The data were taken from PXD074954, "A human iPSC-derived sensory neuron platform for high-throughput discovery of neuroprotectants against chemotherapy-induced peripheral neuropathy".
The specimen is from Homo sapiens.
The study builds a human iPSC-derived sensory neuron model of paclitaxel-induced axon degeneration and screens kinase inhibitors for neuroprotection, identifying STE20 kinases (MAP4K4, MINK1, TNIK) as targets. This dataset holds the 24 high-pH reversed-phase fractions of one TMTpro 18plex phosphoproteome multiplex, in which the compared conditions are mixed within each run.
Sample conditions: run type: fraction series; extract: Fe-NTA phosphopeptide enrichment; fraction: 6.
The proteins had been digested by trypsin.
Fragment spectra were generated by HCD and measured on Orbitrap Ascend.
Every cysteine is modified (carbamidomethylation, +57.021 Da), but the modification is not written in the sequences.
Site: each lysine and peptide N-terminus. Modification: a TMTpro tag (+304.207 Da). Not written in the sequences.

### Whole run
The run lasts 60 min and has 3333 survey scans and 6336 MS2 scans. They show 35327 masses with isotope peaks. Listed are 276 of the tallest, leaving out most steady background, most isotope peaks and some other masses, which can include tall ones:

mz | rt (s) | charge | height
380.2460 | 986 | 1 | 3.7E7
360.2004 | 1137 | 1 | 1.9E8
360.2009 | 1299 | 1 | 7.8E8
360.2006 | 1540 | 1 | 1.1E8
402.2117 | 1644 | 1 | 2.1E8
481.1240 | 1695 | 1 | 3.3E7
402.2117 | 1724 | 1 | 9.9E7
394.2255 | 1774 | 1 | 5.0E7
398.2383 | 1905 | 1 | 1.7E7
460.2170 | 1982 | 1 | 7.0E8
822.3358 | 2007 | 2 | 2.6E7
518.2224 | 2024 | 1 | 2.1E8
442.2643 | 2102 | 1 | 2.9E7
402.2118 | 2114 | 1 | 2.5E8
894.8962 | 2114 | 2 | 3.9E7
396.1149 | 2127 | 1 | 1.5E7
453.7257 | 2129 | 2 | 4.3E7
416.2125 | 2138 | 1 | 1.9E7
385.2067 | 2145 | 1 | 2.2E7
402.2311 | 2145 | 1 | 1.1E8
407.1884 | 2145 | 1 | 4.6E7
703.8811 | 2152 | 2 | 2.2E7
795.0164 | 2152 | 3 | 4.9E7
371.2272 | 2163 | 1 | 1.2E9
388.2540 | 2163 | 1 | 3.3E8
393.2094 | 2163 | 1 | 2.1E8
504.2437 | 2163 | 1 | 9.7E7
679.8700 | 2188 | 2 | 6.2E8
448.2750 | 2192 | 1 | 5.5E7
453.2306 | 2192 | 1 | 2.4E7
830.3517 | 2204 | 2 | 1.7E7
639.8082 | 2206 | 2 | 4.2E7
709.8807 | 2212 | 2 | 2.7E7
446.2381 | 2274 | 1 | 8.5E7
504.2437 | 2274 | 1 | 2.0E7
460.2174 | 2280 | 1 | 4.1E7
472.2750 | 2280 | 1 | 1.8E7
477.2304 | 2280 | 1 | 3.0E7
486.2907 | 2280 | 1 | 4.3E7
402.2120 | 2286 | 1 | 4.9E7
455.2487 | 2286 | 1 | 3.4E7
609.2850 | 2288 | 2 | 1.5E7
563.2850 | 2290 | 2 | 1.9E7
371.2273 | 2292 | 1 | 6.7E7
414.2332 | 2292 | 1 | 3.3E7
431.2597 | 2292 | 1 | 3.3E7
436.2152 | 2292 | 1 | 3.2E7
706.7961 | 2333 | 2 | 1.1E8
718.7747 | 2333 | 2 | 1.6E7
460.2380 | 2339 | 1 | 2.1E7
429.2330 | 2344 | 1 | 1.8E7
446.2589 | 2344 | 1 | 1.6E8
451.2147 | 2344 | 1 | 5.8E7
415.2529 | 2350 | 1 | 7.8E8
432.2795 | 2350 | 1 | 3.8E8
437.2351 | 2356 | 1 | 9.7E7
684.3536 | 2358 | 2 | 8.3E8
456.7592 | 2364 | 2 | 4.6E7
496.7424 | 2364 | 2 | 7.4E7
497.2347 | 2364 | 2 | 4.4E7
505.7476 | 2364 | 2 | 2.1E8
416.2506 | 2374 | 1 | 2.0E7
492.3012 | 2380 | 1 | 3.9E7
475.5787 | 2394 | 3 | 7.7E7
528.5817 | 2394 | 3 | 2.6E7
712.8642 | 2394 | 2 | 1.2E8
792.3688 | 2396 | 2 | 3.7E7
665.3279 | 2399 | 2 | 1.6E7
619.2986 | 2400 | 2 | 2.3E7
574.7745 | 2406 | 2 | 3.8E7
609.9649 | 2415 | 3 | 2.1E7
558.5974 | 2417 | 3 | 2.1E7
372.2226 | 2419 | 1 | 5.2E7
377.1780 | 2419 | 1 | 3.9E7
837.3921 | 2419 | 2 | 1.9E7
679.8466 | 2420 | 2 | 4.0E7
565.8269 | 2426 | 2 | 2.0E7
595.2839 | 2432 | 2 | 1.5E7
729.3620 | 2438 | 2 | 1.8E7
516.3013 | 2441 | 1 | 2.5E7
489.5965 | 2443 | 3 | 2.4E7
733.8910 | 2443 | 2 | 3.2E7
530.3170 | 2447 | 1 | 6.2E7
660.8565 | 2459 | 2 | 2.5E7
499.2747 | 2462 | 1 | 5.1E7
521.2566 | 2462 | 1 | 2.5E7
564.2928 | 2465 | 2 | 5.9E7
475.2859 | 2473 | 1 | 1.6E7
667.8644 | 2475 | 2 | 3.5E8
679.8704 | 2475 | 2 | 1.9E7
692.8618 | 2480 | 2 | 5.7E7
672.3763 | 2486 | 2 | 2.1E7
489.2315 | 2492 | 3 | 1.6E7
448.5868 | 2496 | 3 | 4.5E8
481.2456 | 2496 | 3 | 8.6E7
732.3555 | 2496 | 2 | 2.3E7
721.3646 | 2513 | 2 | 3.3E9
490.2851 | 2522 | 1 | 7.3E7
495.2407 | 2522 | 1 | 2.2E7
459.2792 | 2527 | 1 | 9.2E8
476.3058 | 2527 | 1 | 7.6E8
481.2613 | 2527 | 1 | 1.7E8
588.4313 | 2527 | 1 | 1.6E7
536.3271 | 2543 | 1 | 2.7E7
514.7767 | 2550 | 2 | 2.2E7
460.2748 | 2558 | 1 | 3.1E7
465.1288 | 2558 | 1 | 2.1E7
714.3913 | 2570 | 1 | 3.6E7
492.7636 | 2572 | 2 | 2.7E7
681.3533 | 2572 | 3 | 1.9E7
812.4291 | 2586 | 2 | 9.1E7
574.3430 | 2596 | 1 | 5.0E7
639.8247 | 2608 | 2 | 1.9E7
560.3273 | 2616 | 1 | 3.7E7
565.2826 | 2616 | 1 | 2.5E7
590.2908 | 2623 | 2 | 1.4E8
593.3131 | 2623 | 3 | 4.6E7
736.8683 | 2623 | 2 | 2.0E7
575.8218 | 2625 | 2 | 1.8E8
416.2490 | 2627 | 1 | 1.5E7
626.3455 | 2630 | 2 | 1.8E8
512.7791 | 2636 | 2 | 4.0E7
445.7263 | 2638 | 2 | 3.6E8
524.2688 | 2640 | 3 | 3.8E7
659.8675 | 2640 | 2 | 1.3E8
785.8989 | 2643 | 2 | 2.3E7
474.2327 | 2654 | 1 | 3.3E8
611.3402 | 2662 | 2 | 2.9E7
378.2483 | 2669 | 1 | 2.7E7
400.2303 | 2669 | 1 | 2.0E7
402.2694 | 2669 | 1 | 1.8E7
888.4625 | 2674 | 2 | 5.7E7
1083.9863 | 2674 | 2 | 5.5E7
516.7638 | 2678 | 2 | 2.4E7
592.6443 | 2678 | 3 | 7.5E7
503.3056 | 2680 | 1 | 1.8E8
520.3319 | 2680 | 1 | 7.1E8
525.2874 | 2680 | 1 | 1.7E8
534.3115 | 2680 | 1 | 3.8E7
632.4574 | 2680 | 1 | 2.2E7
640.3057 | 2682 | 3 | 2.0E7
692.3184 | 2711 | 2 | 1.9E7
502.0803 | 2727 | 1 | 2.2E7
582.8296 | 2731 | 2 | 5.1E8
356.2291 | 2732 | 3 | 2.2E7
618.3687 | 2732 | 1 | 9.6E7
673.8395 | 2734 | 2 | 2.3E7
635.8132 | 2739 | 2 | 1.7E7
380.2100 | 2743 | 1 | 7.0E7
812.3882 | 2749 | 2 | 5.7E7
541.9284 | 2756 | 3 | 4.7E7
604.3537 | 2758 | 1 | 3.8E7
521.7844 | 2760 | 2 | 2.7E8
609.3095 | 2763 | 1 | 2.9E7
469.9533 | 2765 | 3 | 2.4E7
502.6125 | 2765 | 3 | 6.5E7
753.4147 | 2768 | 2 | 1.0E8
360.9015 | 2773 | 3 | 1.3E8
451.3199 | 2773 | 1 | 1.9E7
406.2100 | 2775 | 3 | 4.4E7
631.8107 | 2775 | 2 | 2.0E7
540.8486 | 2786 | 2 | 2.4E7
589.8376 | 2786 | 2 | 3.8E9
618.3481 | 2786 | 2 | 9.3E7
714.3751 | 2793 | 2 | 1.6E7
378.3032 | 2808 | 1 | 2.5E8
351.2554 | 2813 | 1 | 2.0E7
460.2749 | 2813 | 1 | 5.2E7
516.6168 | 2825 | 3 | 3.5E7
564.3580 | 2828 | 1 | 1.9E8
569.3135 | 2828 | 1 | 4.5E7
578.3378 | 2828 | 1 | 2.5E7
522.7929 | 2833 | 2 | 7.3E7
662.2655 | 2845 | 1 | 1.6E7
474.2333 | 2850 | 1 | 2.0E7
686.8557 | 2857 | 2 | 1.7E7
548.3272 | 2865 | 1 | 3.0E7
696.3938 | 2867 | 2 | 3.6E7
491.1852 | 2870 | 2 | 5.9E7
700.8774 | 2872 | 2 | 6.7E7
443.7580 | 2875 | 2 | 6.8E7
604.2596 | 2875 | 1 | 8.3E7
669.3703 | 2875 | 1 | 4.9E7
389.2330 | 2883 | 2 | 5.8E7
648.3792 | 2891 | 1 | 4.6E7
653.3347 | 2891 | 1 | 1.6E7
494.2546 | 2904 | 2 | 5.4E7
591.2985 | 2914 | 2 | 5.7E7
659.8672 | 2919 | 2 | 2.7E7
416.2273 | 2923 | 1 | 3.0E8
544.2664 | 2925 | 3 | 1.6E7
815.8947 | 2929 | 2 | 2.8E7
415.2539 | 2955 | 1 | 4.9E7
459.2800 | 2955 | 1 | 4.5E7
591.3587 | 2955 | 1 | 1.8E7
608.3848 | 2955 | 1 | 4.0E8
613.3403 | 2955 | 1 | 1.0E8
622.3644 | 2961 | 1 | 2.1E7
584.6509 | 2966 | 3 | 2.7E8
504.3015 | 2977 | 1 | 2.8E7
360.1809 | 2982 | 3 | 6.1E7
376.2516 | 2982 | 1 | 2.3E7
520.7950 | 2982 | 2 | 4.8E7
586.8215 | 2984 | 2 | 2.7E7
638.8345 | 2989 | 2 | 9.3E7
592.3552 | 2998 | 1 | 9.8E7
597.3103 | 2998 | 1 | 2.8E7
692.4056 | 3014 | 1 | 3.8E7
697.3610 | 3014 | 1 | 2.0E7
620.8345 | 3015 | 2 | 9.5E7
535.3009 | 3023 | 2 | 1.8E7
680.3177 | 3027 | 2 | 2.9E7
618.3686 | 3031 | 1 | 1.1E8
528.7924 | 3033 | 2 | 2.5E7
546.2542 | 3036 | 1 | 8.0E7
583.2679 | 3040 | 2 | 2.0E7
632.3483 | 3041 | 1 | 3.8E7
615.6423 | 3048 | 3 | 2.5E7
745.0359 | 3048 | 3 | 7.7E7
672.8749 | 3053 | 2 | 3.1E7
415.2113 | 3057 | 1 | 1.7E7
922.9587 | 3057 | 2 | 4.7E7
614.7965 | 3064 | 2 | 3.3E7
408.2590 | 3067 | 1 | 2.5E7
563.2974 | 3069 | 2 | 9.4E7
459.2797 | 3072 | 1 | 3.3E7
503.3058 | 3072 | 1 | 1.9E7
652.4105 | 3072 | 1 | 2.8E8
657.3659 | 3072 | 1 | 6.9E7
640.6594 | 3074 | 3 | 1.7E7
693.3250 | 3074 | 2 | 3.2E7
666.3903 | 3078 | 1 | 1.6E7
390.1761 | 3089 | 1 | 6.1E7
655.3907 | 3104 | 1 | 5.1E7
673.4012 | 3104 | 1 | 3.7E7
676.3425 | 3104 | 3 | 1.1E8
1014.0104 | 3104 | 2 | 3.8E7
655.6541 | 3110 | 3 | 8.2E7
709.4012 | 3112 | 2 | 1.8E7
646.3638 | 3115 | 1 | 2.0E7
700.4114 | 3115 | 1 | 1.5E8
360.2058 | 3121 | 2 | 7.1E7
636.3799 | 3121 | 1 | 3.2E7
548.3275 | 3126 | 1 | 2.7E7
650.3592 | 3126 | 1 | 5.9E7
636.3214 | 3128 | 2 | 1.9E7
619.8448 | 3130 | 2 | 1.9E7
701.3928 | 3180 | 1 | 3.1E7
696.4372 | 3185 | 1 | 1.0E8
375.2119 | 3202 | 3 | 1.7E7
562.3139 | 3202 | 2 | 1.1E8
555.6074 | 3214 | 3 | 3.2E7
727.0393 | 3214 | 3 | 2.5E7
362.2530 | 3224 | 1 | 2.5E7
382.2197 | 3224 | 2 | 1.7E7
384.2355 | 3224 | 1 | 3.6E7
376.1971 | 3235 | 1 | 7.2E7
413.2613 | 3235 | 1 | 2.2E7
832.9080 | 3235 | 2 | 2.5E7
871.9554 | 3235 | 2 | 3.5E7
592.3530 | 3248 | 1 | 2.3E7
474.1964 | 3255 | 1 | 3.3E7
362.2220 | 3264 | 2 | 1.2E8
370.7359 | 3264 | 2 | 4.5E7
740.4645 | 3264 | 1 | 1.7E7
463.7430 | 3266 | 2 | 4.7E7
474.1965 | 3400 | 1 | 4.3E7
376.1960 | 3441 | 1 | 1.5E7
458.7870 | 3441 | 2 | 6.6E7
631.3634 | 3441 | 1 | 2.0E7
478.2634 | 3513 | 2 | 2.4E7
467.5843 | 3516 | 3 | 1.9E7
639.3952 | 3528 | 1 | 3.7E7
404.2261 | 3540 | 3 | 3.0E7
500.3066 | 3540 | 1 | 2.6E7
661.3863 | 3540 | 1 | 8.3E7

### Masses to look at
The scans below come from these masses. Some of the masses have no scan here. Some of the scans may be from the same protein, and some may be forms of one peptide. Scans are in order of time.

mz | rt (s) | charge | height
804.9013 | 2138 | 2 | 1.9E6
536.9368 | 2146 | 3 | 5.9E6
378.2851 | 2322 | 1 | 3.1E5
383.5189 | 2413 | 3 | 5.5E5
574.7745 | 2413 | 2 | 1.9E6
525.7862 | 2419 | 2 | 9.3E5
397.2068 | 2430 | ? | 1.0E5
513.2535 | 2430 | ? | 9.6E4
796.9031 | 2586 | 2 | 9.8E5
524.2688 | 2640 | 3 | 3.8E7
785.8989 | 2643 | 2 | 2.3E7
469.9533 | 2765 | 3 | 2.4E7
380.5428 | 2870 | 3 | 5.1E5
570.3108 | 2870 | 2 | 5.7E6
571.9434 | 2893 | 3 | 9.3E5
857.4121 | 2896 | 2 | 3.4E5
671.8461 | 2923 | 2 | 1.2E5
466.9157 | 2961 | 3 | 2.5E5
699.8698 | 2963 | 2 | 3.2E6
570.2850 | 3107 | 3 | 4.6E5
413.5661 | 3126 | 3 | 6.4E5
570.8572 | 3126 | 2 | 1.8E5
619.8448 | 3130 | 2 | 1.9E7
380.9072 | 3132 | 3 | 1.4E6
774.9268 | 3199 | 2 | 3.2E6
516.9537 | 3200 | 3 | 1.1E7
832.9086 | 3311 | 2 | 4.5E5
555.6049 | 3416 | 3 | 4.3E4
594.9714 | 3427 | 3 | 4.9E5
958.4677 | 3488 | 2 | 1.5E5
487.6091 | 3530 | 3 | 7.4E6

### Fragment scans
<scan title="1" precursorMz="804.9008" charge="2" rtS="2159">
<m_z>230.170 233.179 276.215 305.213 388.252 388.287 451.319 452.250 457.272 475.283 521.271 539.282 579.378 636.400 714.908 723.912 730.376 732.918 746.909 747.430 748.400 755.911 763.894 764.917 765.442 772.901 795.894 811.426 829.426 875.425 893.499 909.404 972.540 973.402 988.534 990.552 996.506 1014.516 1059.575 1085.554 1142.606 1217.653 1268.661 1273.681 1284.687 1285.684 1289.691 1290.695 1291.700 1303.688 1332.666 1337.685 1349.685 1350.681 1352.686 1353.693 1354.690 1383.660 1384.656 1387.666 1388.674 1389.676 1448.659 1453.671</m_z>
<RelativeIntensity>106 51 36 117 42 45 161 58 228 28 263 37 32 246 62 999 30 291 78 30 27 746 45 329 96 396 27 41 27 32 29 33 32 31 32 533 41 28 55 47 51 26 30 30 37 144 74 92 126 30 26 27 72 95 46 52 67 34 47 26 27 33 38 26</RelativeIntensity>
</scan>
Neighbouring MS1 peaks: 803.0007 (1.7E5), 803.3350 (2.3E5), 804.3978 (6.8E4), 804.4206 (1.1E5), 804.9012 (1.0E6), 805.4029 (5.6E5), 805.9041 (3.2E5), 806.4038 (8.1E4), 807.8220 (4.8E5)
Fragment ions:
mz,ion
451.32,y1
579.38,y2
636.40,y3
765.44,y4
893.50,y5
990.55,y6
452.25,b1
973.40,b5
747.43,y4-H2O
972.54,y6-H2O
1059.58,y7-H3PO4
521.27,b2-H3PO4
875.43,b5-H3PO4
909.40,b5-CH4SO
755.91,p-H3PO4²⁺
772.90,p-CH4SO²⁺
795.89,p-H2O²⁺
305.21,cleaved tag
Likeliest peptide: M[Oxidation]S[Phospho]PQEGQK
Posterior probability: 99%
From: E3 ubiquitin-protein ligase TRIM22 (TRIM22, Q8IYM9)

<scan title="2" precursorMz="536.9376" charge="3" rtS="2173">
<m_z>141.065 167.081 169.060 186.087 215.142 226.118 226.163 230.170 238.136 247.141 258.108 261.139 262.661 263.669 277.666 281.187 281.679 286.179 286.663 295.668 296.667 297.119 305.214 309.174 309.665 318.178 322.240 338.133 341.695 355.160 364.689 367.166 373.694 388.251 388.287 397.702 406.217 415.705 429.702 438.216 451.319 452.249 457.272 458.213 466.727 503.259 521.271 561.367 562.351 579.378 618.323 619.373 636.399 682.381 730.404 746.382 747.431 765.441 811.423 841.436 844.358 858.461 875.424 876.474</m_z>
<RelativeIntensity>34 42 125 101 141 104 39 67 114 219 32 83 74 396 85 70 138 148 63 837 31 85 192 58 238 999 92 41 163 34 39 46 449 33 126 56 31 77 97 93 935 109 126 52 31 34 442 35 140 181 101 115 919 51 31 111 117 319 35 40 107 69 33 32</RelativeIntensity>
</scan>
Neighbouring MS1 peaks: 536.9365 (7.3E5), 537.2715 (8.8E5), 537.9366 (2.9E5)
Same neutral mass as scan 1, at another charge and at about the same time. The peaks in common include scan 1's b1, y1, y2, y3 and y4.
Fragment ions:
mz,ion
451.32,y1
226.16,y1²⁺
579.38,y2
636.40,y3
765.44,y4
452.25,b1
844.36,b4
561.37,y2-H2O
562.35,y2-NH3
281.68,y2-NH3²⁺
619.37,y3-NH3
747.43,y4-H2O
876.47,y5-NH3
521.27,b2-H3PO4
618.32,b3-H3PO4
746.38,b4-H3PO4
875.42,b5-H3PO4
355.16,PQE internal
305.21,cleaved tag
Likeliest peptide: M[Oxidation]S[Phospho]PQEGQK
Posterior probability: 99%
From: E3 ubiquitin-protein ligase TRIM22 (TRIM22, Q8IYM9)

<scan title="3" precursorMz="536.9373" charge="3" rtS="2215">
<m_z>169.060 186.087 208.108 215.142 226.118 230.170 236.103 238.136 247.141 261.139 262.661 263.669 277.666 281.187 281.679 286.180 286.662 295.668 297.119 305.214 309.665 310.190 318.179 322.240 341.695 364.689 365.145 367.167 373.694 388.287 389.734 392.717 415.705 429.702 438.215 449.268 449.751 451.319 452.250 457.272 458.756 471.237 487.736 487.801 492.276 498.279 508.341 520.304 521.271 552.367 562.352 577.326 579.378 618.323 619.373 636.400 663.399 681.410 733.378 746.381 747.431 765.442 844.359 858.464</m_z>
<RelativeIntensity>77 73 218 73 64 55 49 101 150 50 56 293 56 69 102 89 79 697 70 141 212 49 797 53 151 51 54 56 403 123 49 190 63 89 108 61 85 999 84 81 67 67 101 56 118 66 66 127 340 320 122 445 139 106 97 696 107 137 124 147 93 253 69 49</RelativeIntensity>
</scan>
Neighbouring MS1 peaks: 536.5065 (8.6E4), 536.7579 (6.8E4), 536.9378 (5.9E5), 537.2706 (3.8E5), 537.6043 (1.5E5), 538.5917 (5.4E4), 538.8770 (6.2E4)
The same precursor as scan 2. The peaks in common include scan 2's b1, b4, y1, y2, y3 and y4.
Fragment ions:
mz,ion
451.32,y1
579.38,y2
636.40,y3
765.44,y4
452.25,b1
844.36,b4
562.35,y2-NH3
281.68,y2-NH3²⁺
619.37,y3-NH3
310.19,y3-NH3²⁺
747.43,y4-H2O
521.27,b2-H3PO4
618.32,b3-H3PO4
746.38,b4-H3PO4
305.21,cleaved tag
Likeliest peptide: M[Oxidation]S[Phospho]PQEGQK
Posterior probability: 99%
From: E3 ubiquitin-protein ligase TRIM22 (TRIM22, Q8IYM9)

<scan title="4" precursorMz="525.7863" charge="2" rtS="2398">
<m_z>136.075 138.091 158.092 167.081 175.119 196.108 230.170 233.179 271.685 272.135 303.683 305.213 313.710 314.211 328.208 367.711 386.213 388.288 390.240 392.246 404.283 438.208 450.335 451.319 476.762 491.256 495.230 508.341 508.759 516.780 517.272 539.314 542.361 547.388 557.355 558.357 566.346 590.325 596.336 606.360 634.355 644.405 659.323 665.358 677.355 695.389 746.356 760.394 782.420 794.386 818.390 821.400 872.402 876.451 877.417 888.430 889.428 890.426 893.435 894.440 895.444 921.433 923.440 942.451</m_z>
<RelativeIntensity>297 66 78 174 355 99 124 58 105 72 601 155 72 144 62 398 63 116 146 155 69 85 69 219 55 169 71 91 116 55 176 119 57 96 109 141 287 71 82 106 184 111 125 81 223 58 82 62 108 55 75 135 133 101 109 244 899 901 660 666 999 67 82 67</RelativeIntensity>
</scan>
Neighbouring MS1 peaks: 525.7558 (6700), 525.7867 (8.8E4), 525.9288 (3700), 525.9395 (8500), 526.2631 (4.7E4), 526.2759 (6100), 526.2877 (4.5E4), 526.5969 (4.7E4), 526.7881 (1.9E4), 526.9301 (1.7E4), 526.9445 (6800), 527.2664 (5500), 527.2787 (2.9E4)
Fragment ions:
mz,ion
175.12,y1
386.21,y3
659.32,y6
392.25,b1
539.31,b2
596.34,b3
665.36,b4
876.45,b6
158.09,y1-NH3
272.14,y2-NH3
438.21,y4-NH3
495.23,y5-NH3
516.78,p-H2O²⁺
517.27,p-NH3²⁺
305.21,cleaved tag
Likeliest peptide: SFGS[Dehydrated]PNR
Posterior probability: 40%
From: Cyclin-dependent kinase 7 (CDK7, P50613), if the peptide is right

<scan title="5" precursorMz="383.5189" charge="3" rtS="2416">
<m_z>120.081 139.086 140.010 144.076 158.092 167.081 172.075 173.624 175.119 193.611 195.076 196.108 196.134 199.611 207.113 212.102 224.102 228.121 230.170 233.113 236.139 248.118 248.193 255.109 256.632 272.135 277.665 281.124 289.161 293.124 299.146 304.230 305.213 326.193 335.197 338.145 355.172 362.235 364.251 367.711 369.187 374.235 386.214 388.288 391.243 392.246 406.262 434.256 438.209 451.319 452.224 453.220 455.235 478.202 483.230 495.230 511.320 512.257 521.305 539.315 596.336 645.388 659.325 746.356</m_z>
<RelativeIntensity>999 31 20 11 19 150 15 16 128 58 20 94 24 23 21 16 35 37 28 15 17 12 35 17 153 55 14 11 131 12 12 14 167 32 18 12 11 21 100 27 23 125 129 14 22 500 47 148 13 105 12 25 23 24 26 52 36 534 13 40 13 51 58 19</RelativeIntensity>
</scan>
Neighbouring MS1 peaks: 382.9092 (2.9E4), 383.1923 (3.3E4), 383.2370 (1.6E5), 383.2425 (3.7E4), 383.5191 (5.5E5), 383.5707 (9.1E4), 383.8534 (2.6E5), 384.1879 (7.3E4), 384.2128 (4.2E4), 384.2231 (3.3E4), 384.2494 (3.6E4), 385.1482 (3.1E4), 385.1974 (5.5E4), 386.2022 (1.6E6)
Fragment ions:
mz,ion
175.12,y1
289.16,y2
386.21,y3
193.61,y3²⁺
392.25,b1
539.32,b2
596.34,b3
158.09,y1-NH3
272.14,y2-NH3
369.19,y3-NH3
455.24,y4-H3PO4
228.12,y4-H3PO4²⁺
512.26,y5-H3PO4
256.63,y5-H3PO4²⁺
659.33,y6-H3PO4
521.31,b2-H2O
364.25,a1
511.32,a2
212.10,PN internal
120.08,imm(F)
305.21,cleaved tag
Likeliest peptide: SFGS[Phospho]PNR
Posterior probability: 99%
From: Cyclin-dependent kinase 7 (CDK7, P50613)

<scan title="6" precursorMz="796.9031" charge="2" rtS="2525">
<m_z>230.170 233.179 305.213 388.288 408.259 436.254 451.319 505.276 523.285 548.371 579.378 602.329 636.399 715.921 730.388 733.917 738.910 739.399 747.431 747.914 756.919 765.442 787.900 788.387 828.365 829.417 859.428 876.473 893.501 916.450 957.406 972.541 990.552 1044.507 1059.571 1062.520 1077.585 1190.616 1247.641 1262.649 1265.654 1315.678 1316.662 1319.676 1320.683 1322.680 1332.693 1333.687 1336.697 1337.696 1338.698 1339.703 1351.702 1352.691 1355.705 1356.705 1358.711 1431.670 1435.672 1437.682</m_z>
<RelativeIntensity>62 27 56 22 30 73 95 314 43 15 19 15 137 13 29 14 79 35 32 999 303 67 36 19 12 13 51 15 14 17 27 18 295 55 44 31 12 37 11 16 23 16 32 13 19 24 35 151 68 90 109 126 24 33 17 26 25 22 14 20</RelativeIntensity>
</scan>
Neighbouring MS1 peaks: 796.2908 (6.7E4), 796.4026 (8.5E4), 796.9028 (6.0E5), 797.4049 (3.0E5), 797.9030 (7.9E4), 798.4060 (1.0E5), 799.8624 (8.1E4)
Against scan 1, the neutral mass is about 16.00 Da lighter. Shared peaks include scan 1's y1, y2, y3, y4, y5 and y6. Shifted by that mass: that scan's b1 to 436.25, b5 to 957.41.
Fragment ions:
mz,ion
451.32,y1
579.38,y2
636.40,y3
765.44,y4
893.50,y5
990.55,y6
436.25,b1
828.37,b4
957.41,b5
747.43,y4-H2O
876.47,y5-NH3
972.54,y6-H2O
1059.57,y7-H3PO4
505.28,b2-H3PO4
602.33,b3-H3PO4
730.39,b4-H3PO4
859.43,b5-H3PO4
916.45,b6-H3PO4
1044.51,b7-H3PO4
408.26,a1
747.91,p-H3PO4²⁺
787.90,p-H2O²⁺
788.39,p-NH3²⁺
305.21,cleaved tag
Likeliest peptide: MS[Phospho]PQEGQK
Posterior probability: 99%
From: E3 ubiquitin-protein ligase TRIM22 (TRIM22, Q8IYM9)

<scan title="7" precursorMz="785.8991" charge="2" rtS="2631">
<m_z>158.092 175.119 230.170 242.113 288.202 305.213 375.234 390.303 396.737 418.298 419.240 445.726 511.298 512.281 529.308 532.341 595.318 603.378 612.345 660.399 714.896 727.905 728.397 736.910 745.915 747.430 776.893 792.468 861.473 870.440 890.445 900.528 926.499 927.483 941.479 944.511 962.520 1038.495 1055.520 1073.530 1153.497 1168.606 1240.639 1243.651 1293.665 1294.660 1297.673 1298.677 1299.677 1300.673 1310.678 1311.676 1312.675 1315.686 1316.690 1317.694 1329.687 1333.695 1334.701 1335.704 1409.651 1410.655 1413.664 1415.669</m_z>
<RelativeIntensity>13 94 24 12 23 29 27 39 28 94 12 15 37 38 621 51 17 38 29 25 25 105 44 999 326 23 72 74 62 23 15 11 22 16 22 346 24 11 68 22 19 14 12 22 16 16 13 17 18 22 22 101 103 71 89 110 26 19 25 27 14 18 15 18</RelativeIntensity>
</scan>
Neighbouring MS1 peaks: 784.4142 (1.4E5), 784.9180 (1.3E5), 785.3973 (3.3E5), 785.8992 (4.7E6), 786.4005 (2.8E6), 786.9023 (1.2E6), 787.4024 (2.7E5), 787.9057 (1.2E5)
Fragment ions:
mz,ion
175.12,y1
288.20,y2
375.23,y3
529.31,y5
1153.50,y11
418.30,b1
532.34,b2
603.38,b3
660.40,b4
747.43,b5
861.47,b6
158.09,y1-NH3
511.30,y5-H2O
512.28,y5-NH3
612.35,y6-H3PO4
870.44,y9-H3PO4
941.48,y10-H3PO4
1055.52,y11-H3PO4
944.51,b7-H3PO4
390.30,a1
736.91,p-H3PO4²⁺
776.89,p-H2O²⁺
242.11,PGS internal
305.21,cleaved tag
Likeliest peptide: INAGSNT[Phospho]PGSIR
Posterior probability: 99%
From: Ventricular zone-expressed PH domain-containing protein homolog 1 (VEPH1, Q14D04)

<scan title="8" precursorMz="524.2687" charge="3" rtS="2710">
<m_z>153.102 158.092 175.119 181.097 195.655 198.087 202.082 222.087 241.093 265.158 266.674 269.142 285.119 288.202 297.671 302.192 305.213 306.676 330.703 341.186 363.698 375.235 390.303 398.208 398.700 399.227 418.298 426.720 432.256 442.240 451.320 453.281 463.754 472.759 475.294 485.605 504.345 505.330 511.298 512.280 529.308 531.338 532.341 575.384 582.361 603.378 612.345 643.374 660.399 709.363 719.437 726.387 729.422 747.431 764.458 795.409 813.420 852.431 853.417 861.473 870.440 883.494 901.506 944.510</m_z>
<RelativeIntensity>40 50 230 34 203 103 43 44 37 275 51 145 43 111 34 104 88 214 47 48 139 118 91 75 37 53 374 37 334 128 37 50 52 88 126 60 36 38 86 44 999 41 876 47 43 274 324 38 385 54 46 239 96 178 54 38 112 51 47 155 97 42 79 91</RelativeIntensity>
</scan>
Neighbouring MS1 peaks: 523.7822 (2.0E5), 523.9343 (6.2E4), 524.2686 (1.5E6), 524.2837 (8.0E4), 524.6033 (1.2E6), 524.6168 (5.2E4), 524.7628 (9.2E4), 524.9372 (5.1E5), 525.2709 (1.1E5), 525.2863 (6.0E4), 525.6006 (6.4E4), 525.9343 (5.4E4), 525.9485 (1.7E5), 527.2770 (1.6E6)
The same neutral mass as scan 7, in a different charge state. Recurring here: that scan's b3, b4, b5, b6, y1, y2, y3 and y5.
Fragment ions:
mz,ion
175.12,y1
288.20,y2
375.24,y3
432.26,y4
529.31,y5
265.16,y5²⁺
418.30,b1
532.34,b2
603.38,b3
660.40,b4
747.43,b5
861.47,b6
158.09,y1-NH3
511.30,y5-H2O
512.28,y5-NH3
612.35,y6-H3PO4
306.68,y6-H3PO4²⁺
726.39,y7-H3PO4
363.70,y7-H3PO4²⁺
813.42,y8-H3PO4
870.44,y9-H3PO4
643.37,b4-NH3
729.42,b5-H2O
944.51,b7-H3PO4
390.30,a1
504.35,a2
575.38,a3
719.44,a5
202.08,SN internal
305.21,cleaved tag
Likeliest peptide: INAGSNT[Phospho]PGSIR
Posterior probability: 99%
From: Ventricular zone-expressed PH domain-containing protein homolog 1 (VEPH1, Q14D04)

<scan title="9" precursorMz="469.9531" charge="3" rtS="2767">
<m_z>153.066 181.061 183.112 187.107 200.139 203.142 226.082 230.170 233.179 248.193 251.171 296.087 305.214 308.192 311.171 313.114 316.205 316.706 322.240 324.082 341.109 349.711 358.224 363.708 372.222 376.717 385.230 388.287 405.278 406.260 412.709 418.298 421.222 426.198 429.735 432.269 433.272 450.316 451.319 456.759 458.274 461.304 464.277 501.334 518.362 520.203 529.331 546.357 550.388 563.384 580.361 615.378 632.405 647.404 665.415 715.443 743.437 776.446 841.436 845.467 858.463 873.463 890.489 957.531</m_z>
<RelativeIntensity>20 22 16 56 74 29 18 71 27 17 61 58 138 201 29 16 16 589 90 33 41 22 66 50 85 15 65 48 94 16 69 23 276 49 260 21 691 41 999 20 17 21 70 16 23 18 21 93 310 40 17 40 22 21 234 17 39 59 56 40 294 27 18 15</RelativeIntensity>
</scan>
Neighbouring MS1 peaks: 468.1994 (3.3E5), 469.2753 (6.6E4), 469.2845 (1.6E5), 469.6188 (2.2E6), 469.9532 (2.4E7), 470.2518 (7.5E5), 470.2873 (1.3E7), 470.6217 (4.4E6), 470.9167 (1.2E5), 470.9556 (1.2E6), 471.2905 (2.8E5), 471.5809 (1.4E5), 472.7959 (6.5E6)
Fragment ions: no ion series assigned
Likeliest peptide: unidentified

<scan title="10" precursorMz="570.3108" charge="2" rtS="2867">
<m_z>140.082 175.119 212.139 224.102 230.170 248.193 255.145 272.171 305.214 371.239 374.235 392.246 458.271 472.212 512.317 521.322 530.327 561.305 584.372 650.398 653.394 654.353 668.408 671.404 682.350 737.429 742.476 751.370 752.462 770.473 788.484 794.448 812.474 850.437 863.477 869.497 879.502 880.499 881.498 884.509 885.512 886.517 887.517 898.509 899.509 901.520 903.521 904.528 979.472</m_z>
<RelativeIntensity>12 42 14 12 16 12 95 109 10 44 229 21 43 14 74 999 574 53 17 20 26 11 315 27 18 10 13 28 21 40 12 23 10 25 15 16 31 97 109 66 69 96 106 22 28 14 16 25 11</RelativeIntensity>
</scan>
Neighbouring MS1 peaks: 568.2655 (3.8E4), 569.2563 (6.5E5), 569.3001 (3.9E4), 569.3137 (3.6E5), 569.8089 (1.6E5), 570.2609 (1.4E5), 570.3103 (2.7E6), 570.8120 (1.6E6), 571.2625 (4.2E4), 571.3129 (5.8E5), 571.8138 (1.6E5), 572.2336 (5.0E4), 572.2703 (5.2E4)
Fragment ions:
mz,ion
175.12,y1
272.17,y2
371.24,y3
458.27,y4
668.41,y6
472.21,b1
682.35,b3
255.15,y2-NH3
650.40,y6-H2O
584.37,b3-H3PO4
671.40,b4-H3PO4
751.37,b4-H2O
770.47,b5-H3PO4
850.44,b5-H2O
654.35,a3
521.32,p-H3PO4²⁺
561.31,p-H2O²⁺
305.21,cleaved tag
Likeliest peptide: S[Phospho]PLSVPR
Posterior probability: 99%
From: Sorbin and SH3 domain-containing protein 1 (SORBS1, Q9BX66) (or a close relative)

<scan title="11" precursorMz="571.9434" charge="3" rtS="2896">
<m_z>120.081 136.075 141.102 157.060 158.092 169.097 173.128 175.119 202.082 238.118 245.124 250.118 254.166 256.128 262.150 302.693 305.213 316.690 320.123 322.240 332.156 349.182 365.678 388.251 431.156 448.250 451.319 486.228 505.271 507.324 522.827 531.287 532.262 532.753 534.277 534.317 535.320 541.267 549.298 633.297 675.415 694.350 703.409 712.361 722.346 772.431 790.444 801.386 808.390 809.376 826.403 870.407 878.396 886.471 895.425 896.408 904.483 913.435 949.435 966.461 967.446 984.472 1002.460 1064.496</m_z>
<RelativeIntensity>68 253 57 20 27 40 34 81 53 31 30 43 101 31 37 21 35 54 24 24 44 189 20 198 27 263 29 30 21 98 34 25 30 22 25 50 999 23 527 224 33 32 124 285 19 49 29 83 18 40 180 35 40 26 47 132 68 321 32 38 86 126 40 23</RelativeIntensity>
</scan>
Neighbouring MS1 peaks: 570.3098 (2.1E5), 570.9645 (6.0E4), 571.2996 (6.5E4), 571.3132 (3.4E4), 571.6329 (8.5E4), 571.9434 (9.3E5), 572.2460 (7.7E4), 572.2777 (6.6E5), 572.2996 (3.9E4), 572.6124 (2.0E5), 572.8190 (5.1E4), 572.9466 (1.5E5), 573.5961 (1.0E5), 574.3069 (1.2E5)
Fragment ions:
mz,ion
175.12,y1
262.15,y2
349.18,y3
448.25,y4
549.30,y5
712.36,y6
826.40,y7
913.44,y8
984.47,y9
541.27,y10²⁺
486.23,b1
633.30,b2
801.39,b4
1002.46,b6
158.09,y1-NH3
245.12,y2-NH3
332.16,y3-NH3
531.29,y5-H2O
694.35,y6-H2O
808.39,y7-H2O
809.38,y7-NH3
895.43,y8-H2O
896.41,y8-NH3
966.46,y9-H2O
967.45,y9-NH3
1064.50,y10-NH3
532.75,y10-NH3²⁺
535.32,b2-H3PO4
703.41,b4-H3PO4
790.44,b5-H3PO4
870.41,b5-H2O
904.48,b6-H3PO4
141.10,PA-CO internal
169.10,PA internal
202.08,SN internal
238.12,PAS-H2O internal
256.13,PAS internal
120.08,imm(F)
136.08,imm(Y)
305.21,cleaved tag
Likeliest peptide: T[Phospho]FPASNYTVSSR
Posterior probability: 99%
From: Serine/threonine-protein kinase LATS1 (LATS1, O95835)

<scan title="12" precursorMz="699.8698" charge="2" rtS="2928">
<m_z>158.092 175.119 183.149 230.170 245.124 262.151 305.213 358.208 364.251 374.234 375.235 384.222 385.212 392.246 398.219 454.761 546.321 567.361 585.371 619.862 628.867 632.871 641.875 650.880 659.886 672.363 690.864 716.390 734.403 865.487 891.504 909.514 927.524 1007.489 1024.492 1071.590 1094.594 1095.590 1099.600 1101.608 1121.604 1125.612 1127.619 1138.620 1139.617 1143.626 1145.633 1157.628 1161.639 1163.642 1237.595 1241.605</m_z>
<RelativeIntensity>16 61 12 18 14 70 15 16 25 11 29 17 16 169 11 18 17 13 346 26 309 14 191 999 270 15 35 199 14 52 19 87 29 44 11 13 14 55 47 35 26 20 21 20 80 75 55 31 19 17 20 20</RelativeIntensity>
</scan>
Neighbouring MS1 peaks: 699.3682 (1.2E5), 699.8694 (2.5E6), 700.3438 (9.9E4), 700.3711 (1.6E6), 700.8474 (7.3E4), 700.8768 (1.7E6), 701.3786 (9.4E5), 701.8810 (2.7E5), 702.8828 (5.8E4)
Fragment ions:
mz,ion
175.12,y1
262.15,y2
375.24,y3
585.37,y5
1007.49,y9
392.25,b1
546.32,b3
158.09,y1-NH3
245.12,y2-NH3
358.21,y3-NH3
567.36,y5-H2O
909.51,y9-H3PO4
716.39,b5-H3PO4
364.25,a1
650.88,p-H3PO4²⁺
690.86,p-H2O²⁺
305.21,cleaved tag
Likeliest peptide: SPGTS[Phospho]PLLSR
Posterior probability: 95%
From: La-related protein 6 (LARP6, Q9BRS8)

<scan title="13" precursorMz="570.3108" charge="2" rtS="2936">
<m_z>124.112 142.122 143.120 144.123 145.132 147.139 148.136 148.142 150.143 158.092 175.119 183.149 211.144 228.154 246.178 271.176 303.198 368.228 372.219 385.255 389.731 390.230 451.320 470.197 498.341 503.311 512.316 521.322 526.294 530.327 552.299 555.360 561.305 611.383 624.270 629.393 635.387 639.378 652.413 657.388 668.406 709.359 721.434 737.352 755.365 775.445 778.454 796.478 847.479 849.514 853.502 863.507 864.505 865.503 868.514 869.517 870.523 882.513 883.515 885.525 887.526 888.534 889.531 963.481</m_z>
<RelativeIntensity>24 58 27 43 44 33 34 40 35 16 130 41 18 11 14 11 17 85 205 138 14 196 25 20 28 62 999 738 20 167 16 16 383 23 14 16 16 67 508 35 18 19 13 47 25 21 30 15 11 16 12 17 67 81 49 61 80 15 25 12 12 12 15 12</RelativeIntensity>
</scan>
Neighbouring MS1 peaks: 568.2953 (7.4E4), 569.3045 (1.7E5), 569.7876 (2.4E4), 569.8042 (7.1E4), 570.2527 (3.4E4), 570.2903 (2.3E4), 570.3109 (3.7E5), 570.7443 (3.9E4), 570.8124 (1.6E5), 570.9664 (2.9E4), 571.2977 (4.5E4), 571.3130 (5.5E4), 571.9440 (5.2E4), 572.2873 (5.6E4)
Fragment ions: no ion series assigned
Likeliest peptide: none found

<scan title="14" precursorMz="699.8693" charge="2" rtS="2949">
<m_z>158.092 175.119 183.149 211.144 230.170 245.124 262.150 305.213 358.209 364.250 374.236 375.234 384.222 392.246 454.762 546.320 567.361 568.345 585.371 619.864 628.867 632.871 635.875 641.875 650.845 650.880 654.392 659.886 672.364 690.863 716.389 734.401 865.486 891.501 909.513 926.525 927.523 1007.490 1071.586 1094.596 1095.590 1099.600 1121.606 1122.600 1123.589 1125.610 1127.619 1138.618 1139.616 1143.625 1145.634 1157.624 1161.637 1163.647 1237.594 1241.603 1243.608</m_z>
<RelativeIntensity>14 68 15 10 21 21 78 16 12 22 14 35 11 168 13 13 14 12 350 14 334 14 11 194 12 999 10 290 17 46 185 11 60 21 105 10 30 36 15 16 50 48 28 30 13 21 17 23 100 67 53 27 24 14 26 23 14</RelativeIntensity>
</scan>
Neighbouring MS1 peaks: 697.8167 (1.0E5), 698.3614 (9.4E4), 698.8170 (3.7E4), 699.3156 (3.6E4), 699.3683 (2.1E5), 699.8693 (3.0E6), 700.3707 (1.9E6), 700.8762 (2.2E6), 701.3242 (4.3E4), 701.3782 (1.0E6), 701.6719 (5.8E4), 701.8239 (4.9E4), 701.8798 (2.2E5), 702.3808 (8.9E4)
The same precursor as scan 12 and at about the same time. The peaks in common include that scan's b1, b3, y1, y2, y3, y5 and y9.
Fragment ions:
mz,ion
175.12,y1
262.15,y2
375.23,y3
585.37,y5
1007.49,y9
392.25,b1
546.32,b3
158.09,y1-NH3
245.12,y2-NH3
358.21,y3-NH3
567.36,y5-H2O
568.35,y5-NH3
654.39,y6-H3PO4
909.51,y9-H3PO4
716.39,b5-H3PO4
926.53,b7-H3PO4
364.25,a1
650.88,p-H3PO4²⁺
690.86,p-H2O²⁺
183.15,PL-CO internal
211.14,PL internal
305.21,cleaved tag
Likeliest peptide: SPGTS[Phospho]PLLSR
Posterior probability: 98%
From: La-related protein 6 (LARP6, Q9BRS8)

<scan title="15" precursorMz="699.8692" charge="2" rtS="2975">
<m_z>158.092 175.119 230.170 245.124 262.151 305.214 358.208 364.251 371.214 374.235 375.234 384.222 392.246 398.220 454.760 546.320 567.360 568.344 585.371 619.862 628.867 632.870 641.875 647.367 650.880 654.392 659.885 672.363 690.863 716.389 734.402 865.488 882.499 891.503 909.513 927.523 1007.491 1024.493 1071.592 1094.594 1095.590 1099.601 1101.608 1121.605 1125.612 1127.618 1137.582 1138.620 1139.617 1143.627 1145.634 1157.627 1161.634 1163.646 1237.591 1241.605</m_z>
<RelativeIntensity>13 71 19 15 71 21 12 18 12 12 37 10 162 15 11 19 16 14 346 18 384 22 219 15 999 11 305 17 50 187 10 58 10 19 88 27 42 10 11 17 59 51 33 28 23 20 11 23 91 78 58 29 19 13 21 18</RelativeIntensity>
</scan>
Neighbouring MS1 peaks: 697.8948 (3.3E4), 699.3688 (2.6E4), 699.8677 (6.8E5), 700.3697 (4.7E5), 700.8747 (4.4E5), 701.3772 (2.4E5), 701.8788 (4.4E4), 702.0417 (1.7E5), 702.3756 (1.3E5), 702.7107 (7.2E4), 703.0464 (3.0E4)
Same precursor as scan 14 and at about the same time. Recurring here: scan 14's b1, b3, y1, y2, y3, y5 and y9.
Fragment ions:
mz,ion
175.12,y1
262.15,y2
375.23,y3
585.37,y5
1007.49,y9
392.25,b1
546.32,b3
647.37,b4
1024.49,b7
1137.58,b8
158.09,y1-NH3
245.12,y2-NH3
358.21,y3-NH3
567.36,y5-H2O
568.34,y5-NH3
654.39,y6-H3PO4
909.51,y9-H3PO4
716.39,b5-H3PO4
364.25,a1
650.88,p-H3PO4²⁺
690.86,p-H2O²⁺
305.21,cleaved tag
Likeliest peptide: SPGTS[Phospho]PLLSR
Posterior probability: 99%
From: La-related protein 6 (LARP6, Q9BRS8)

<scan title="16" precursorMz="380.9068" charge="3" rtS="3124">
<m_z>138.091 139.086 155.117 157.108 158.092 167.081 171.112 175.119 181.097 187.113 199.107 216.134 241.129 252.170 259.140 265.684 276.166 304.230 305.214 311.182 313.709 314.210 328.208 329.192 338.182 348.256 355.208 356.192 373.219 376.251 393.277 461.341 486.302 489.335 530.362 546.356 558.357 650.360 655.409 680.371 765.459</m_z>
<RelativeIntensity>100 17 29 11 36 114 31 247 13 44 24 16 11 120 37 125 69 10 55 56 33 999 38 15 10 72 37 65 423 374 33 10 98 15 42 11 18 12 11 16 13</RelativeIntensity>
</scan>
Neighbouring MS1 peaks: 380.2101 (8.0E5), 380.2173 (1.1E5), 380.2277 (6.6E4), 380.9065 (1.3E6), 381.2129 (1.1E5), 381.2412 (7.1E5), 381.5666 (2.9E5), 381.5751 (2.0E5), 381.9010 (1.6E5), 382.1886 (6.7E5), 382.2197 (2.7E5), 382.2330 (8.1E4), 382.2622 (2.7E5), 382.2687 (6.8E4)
Fragment ions:
mz,ion
175.12,y1
276.17,y2
373.22,y3
187.11,y3²⁺
486.30,y4
765.46,y7
376.25,b1
489.34,b2
558.36,b3
655.41,b4
157.11,y1-H2O
158.09,y1-NH3
259.14,y2-NH3
355.21,y3-H2O
356.19,y3-NH3
348.26,a1
461.34,a2
530.36,a3
139.09,S[Dehydrated]P-CO internal
167.08,S[Dehydrated]P internal
171.11,PT-CO internal
181.10,PT-H2O internal
199.11,PT internal
305.21,cleaved tag
Likeliest peptide: ALS[Dehydrated]PLPTR
Posterior probability: 90%
From: Pleckstrin homology-like domain family B member 1 (PHLDB1, Q86UU1)

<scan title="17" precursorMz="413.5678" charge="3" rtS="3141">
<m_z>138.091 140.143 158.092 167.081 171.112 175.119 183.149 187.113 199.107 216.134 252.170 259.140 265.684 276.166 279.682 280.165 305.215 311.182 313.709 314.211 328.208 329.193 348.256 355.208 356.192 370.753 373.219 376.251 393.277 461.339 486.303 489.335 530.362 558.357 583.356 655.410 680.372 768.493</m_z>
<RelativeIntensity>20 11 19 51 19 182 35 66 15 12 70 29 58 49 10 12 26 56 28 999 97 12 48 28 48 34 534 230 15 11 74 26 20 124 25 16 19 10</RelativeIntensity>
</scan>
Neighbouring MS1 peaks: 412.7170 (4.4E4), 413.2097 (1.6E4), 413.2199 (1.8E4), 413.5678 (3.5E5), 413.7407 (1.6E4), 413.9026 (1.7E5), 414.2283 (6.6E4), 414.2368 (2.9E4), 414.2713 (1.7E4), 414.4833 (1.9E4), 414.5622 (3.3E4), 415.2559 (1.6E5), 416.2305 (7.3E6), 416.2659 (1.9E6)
Compared with scan 16, the neutral mass is about 97.98 Da heavier. Recurring here: that scan's b1, b2, y1, y2, y3, y3²⁺ and y4.
Fragment ions:
mz,ion
175.12,y1
276.17,y2
373.22,y3
187.11,y3²⁺
486.30,y4
583.36,y5
376.25,b1
489.34,b2
158.09,y1-NH3
259.14,y2-NH3
355.21,y3-H2O
356.19,y3-NH3
558.36,b3-H3PO4
655.41,b4-H3PO4
768.49,b5-H3PO4
348.26,a1
461.34,a2
171.11,PT-CO internal
199.11,PT internal
305.22,cleaved tag
Likeliest peptide: ALS[Phospho]PLPTR
Posterior probability: 99%
From: Pleckstrin homology-like domain family B member 1 (PHLDB1, Q86UU1)

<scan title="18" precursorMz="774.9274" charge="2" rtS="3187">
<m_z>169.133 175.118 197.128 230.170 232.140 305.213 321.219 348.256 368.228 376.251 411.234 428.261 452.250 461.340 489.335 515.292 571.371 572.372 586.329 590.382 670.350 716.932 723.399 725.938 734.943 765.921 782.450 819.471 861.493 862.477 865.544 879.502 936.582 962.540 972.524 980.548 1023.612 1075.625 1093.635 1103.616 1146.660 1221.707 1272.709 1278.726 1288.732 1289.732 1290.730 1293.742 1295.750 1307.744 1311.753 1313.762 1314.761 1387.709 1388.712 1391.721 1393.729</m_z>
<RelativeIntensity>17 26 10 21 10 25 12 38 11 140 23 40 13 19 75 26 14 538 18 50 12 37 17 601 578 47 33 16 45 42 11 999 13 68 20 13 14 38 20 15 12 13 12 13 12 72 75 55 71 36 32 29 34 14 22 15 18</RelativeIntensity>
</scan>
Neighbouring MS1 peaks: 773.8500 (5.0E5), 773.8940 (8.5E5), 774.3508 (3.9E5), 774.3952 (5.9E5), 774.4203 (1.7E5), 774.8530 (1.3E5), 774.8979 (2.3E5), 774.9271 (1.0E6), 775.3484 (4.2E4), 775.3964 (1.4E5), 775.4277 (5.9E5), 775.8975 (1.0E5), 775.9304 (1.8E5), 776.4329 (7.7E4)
Fragment ions:
mz,ion
175.12,y1
232.14,y2
428.26,y4
515.29,y5
586.33,y6
782.45,y8
879.50,y9
376.25,b1
489.34,b2
670.35,b3
411.23,y4-NH3
861.49,y9-H2O
862.48,y9-NH3
962.54,y10-H3PO4
1075.63,y11-H3PO4
572.37,b3-H3PO4
865.54,b6-H3PO4
936.58,b7-H3PO4
1023.61,b8-H3PO4
348.26,a1
461.34,a2
725.94,p-H3PO4²⁺
765.92,p-H2O²⁺
169.13,PV-CO internal
197.13,PV internal
452.25,PPVAS internal
305.21,cleaved tag
Likeliest peptide: AIT[Phospho]PPVASPVGR
Posterior probability: 99%
From: Trafficking protein particle complex subunit 14 (TRAPPC14, Q8WVR3)

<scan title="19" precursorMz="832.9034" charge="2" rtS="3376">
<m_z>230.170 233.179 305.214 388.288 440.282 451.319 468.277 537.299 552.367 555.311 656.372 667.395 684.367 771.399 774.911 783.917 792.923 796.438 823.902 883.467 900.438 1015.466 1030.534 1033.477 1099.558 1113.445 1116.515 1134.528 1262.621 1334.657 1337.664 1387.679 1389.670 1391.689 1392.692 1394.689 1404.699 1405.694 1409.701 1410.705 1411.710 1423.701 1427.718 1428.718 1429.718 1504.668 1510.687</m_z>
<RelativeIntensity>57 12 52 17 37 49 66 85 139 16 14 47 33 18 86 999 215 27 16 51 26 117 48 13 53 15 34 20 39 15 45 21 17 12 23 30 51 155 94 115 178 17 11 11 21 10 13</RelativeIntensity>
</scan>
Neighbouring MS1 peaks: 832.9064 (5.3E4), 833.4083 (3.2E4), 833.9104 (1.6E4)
Fragment ions:
mz,ion
451.32,y1
552.37,y2
667.40,y3
796.44,y4
883.47,y5
1030.53,y6
468.28,b1
1113.45,b6
1099.56,y7-H3PO4
537.30,b2-H3PO4
684.37,b3-H3PO4
771.40,b4-H3PO4
900.44,b5-H3PO4
1015.47,b6-H3PO4
1116.52,b7-H3PO4
440.28,a1
783.92,p-H3PO4²⁺
823.90,p-H2O²⁺
305.21,cleaved tag
Likeliest peptide: YS[Phospho]FSEDTK
Posterior probability: 99%
From: Sorbin and SH3 domain-containing protein 1 (SORBS1, Q9BX66)

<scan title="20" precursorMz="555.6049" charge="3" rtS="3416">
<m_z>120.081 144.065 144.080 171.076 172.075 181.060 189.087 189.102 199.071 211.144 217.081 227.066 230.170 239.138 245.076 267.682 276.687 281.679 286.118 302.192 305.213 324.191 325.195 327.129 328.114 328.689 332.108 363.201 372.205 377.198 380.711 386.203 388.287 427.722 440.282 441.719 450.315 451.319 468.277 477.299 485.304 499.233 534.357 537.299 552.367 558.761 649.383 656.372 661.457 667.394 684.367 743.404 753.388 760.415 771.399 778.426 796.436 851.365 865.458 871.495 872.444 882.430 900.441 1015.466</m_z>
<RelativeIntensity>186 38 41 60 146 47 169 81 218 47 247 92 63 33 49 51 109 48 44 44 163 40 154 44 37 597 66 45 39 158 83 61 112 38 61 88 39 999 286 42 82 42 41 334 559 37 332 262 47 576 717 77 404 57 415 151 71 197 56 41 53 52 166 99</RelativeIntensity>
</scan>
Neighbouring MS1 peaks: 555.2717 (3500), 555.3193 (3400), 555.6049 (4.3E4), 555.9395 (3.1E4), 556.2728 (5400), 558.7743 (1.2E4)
Same neutral mass as scan 19, at another charge. Shared peaks include scan 19's b1, y1, y2, y3 and y4.
Fragment ions:
mz,ion
451.32,y1
552.37,y2
276.69,y2²⁺
667.39,y3
796.44,y4
468.28,b1
534.36,y2-H2O
267.68,y2-H2O²⁺
649.38,y3-H2O
325.20,y3-H2O²⁺
778.43,y4-H2O
865.46,y5-H2O
537.30,b2-H3PO4
684.37,b3-H3PO4
771.40,b4-H3PO4
851.37,b4-H2O
900.44,b5-H3PO4
1015.47,b6-H3PO4
440.28,a1
189.09,SE-CO internal
199.07,SE-H2O internal
217.08,SE internal
227.07,ED-H2O internal
245.08,ED internal
332.11,SED internal
120.08,imm(F)
305.21,cleaved tag
Likeliest peptide: YS[Phospho]FSEDTK
Posterior probability: 99%
From: Sorbin and SH3 domain-containing protein 1 (SORBS1, Q9BX66)

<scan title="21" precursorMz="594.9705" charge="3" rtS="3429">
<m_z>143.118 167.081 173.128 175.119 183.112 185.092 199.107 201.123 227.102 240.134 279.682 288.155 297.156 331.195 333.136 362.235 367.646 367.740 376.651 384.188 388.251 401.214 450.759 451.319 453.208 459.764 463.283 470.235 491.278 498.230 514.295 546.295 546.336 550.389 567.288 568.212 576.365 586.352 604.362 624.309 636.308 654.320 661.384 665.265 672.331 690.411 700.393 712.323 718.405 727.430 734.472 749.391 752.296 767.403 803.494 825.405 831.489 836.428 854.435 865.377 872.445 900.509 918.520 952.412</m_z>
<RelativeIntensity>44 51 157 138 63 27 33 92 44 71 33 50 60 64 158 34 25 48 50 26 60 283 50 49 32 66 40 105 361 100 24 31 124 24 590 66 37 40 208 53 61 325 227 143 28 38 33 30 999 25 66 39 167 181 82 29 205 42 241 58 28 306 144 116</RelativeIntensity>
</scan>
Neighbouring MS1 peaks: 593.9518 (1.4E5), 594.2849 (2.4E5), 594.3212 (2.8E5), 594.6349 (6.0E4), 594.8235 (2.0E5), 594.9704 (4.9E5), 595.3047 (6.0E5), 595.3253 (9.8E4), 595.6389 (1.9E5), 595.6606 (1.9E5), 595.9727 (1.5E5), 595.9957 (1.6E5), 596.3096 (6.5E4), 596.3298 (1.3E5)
Fragment ions:
mz,ion
175.12,y1
401.21,y3
568.21,y4
665.27,y5
333.14,y5²⁺
752.30,y6
376.65,y6²⁺
865.38,y7
952.41,y8
362.24,b1
491.28,b2
604.36,b3
661.38,b4
718.41,b5
831.49,b6
918.52,b7
384.19,y3-NH3
470.24,y4-H3PO4
567.29,y5-H3PO4
654.32,y6-H3PO4
367.65,y6-H2O²⁺
767.40,y7-H3PO4
854.44,y8-H3PO4
586.35,b3-H2O
700.39,b5-H2O
900.51,b7-H2O
463.28,a2
576.37,a3
690.41,a5
803.49,a6
167.08,SP-H2O internal
173.13,LS-CO internal
183.11,LS-H2O internal
185.09,SP internal
199.11,PE-CO internal
201.12,LS internal
227.10,PE internal
288.16,SLS internal
Likeliest peptide: GEIGGLSLSPS[Phospho]PER
Posterior probability: 99%
From: Scavenger receptor class F member 2 (SCARF2, Q96GP6)

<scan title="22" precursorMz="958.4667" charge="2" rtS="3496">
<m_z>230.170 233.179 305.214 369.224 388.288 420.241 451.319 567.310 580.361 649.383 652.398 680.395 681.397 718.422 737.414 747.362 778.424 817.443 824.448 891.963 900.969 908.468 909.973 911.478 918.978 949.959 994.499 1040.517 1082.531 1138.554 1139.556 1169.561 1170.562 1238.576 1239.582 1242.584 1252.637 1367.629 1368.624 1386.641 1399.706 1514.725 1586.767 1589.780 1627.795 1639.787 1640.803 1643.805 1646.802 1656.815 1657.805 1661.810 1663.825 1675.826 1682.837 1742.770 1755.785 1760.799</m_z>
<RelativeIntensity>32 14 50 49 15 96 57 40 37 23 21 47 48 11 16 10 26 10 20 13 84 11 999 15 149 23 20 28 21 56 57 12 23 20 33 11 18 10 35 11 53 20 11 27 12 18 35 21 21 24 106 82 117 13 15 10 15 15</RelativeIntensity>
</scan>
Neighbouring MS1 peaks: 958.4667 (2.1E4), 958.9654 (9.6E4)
Fragment ions:
mz,ion
451.32,y1
580.36,y2
747.36,y3
420.24,b1
567.31,b2
680.40,b3
737.41,b4
824.45,b5
911.48,b6
1040.52,b7
1169.56,b8
649.38,y3-H3PO4
778.42,y4-H3PO4
994.50,y6-H3PO4
1138.55,y8-H3PO4
1238.58,b9-H3PO4
1367.63,b10-H3PO4
652.40,a3
305.21,cleaved tag
1139.56,y8-H3PO4 M+1
Likeliest peptide: DFLGSSEES[Phospho]EK
Posterior probability: 99%
From: Lethal(2) giant larvae protein homolog 1 (LLGL1, Q15334)

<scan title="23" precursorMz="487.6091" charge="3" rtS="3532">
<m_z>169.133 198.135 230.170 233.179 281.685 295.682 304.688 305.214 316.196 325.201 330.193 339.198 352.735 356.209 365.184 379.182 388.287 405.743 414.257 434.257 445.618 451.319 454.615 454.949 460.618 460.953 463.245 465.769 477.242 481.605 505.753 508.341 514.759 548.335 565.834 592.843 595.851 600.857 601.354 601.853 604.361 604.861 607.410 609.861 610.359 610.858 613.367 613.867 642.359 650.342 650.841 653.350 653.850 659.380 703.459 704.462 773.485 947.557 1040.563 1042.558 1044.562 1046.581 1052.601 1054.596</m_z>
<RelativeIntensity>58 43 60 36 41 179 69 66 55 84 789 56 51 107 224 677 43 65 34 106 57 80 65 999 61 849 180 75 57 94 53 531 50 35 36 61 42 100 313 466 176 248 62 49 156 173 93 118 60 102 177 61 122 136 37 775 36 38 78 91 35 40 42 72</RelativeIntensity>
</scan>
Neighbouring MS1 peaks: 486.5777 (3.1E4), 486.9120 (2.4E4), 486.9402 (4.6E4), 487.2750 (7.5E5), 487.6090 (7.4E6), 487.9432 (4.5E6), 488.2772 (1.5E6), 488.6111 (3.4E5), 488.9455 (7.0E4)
Fragment ions:
mz,ion
451.32,y1
508.34,y2
607.41,y3
704.46,y4
352.74,y4²⁺
434.26,b1
295.68,b2²⁺
379.18,b3²⁺
477.24,b5²⁺
505.75,b6²⁺
773.49,y5-H3PO4
659.38,b3-H3PO4
330.19,b3-H3PO4²⁺
454.95,p-H3PO4³⁺
481.61,p-H2O³⁺
305.21,cleaved tag
Likeliest peptide: ERS[Phospho]PVGK
Posterior probability: 99%
From: Torsin-1A-interacting protein 1 (TOR1AIP1, Q5JTV8)

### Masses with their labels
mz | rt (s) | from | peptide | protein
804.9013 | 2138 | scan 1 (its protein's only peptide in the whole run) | M[Oxidation]S[Phospho]PQEGQK | TRIM22 (rests on one peptide)
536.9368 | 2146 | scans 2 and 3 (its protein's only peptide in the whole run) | M[Oxidation]S[Phospho]PQEGQK | TRIM22 (rests on one peptide)
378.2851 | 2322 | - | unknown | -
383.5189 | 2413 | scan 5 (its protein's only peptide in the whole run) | SFGS[Phospho]PNR | CDK7 (rests on one peptide)
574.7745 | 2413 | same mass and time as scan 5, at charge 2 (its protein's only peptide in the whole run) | SFGS[Phospho]PNR | CDK7 (rests on one peptide)
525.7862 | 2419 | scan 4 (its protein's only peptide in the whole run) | SFGS[Dehydrated]PNR (only a guess) | CDK7, if the peptide is right (rests on one peptide)
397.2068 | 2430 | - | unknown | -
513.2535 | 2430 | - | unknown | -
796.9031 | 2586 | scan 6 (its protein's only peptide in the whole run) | MS[Phospho]PQEGQK | TRIM22 (rests on one peptide)
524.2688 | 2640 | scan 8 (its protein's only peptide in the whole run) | INAGSNT[Phospho]PGSIR | VEPH1 (rests on one peptide)
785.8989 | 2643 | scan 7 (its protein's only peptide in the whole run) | INAGSNT[Phospho]PGSIR | VEPH1 (rests on one peptide)
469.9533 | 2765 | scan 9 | unknown | -
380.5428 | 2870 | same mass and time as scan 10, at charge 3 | S[Phospho]PLSVPR | SORBS1 (or a close relative)
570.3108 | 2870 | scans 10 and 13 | S[Phospho]PLSVPR | SORBS1 (or a close relative)
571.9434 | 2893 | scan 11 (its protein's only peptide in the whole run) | T[Phospho]FPASNYTVSSR | LATS1 (rests on one peptide)
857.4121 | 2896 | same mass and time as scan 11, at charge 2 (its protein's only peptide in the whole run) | T[Phospho]FPASNYTVSSR | LATS1 (rests on one peptide)
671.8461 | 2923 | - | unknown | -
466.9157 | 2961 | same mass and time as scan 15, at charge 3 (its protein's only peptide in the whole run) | SPGTS[Phospho]PLLSR | LARP6 (rests on one peptide)
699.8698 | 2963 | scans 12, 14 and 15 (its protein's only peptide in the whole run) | SPGTS[Phospho]PLLSR | LARP6 (rests on one peptide)
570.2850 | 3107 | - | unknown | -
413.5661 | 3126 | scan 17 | ALS[Phospho]PLPTR | PHLDB1
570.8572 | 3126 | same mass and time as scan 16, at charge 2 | ALS[Dehydrated]PLPTR | PHLDB1
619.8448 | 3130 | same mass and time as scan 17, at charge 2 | ALS[Phospho]PLPTR | PHLDB1
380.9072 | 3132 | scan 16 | ALS[Dehydrated]PLPTR | PHLDB1
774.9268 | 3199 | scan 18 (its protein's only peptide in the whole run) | AIT[Phospho]PPVASPVGR | TRAPPC14 (rests on one peptide)
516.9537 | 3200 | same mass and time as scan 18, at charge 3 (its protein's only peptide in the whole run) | AIT[Phospho]PPVASPVGR | TRAPPC14 (rests on one peptide)
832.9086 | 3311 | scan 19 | YS[Phospho]FSEDTK | SORBS1
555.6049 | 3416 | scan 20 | YS[Phospho]FSEDTK | SORBS1
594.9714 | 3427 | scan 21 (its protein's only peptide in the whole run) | GEIGGLSLSPS[Phospho]PER | SCARF2 (rests on one peptide)
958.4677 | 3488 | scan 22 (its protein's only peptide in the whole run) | DFLGSSEES[Phospho]EK | LLGL1 (rests on one peptide)
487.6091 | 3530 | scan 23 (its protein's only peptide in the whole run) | ERS[Phospho]PVGK | TOR1AIP1 (rests on one peptide)

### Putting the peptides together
- Scans 10, 19 and 20: 2 peptides of Sorbin and SH3 domain-containing protein 1 (SORBS1, Q9BX66). These scans cover residues 464-478 of its 1292 residues. 1 of the peptides could also come from a close relative.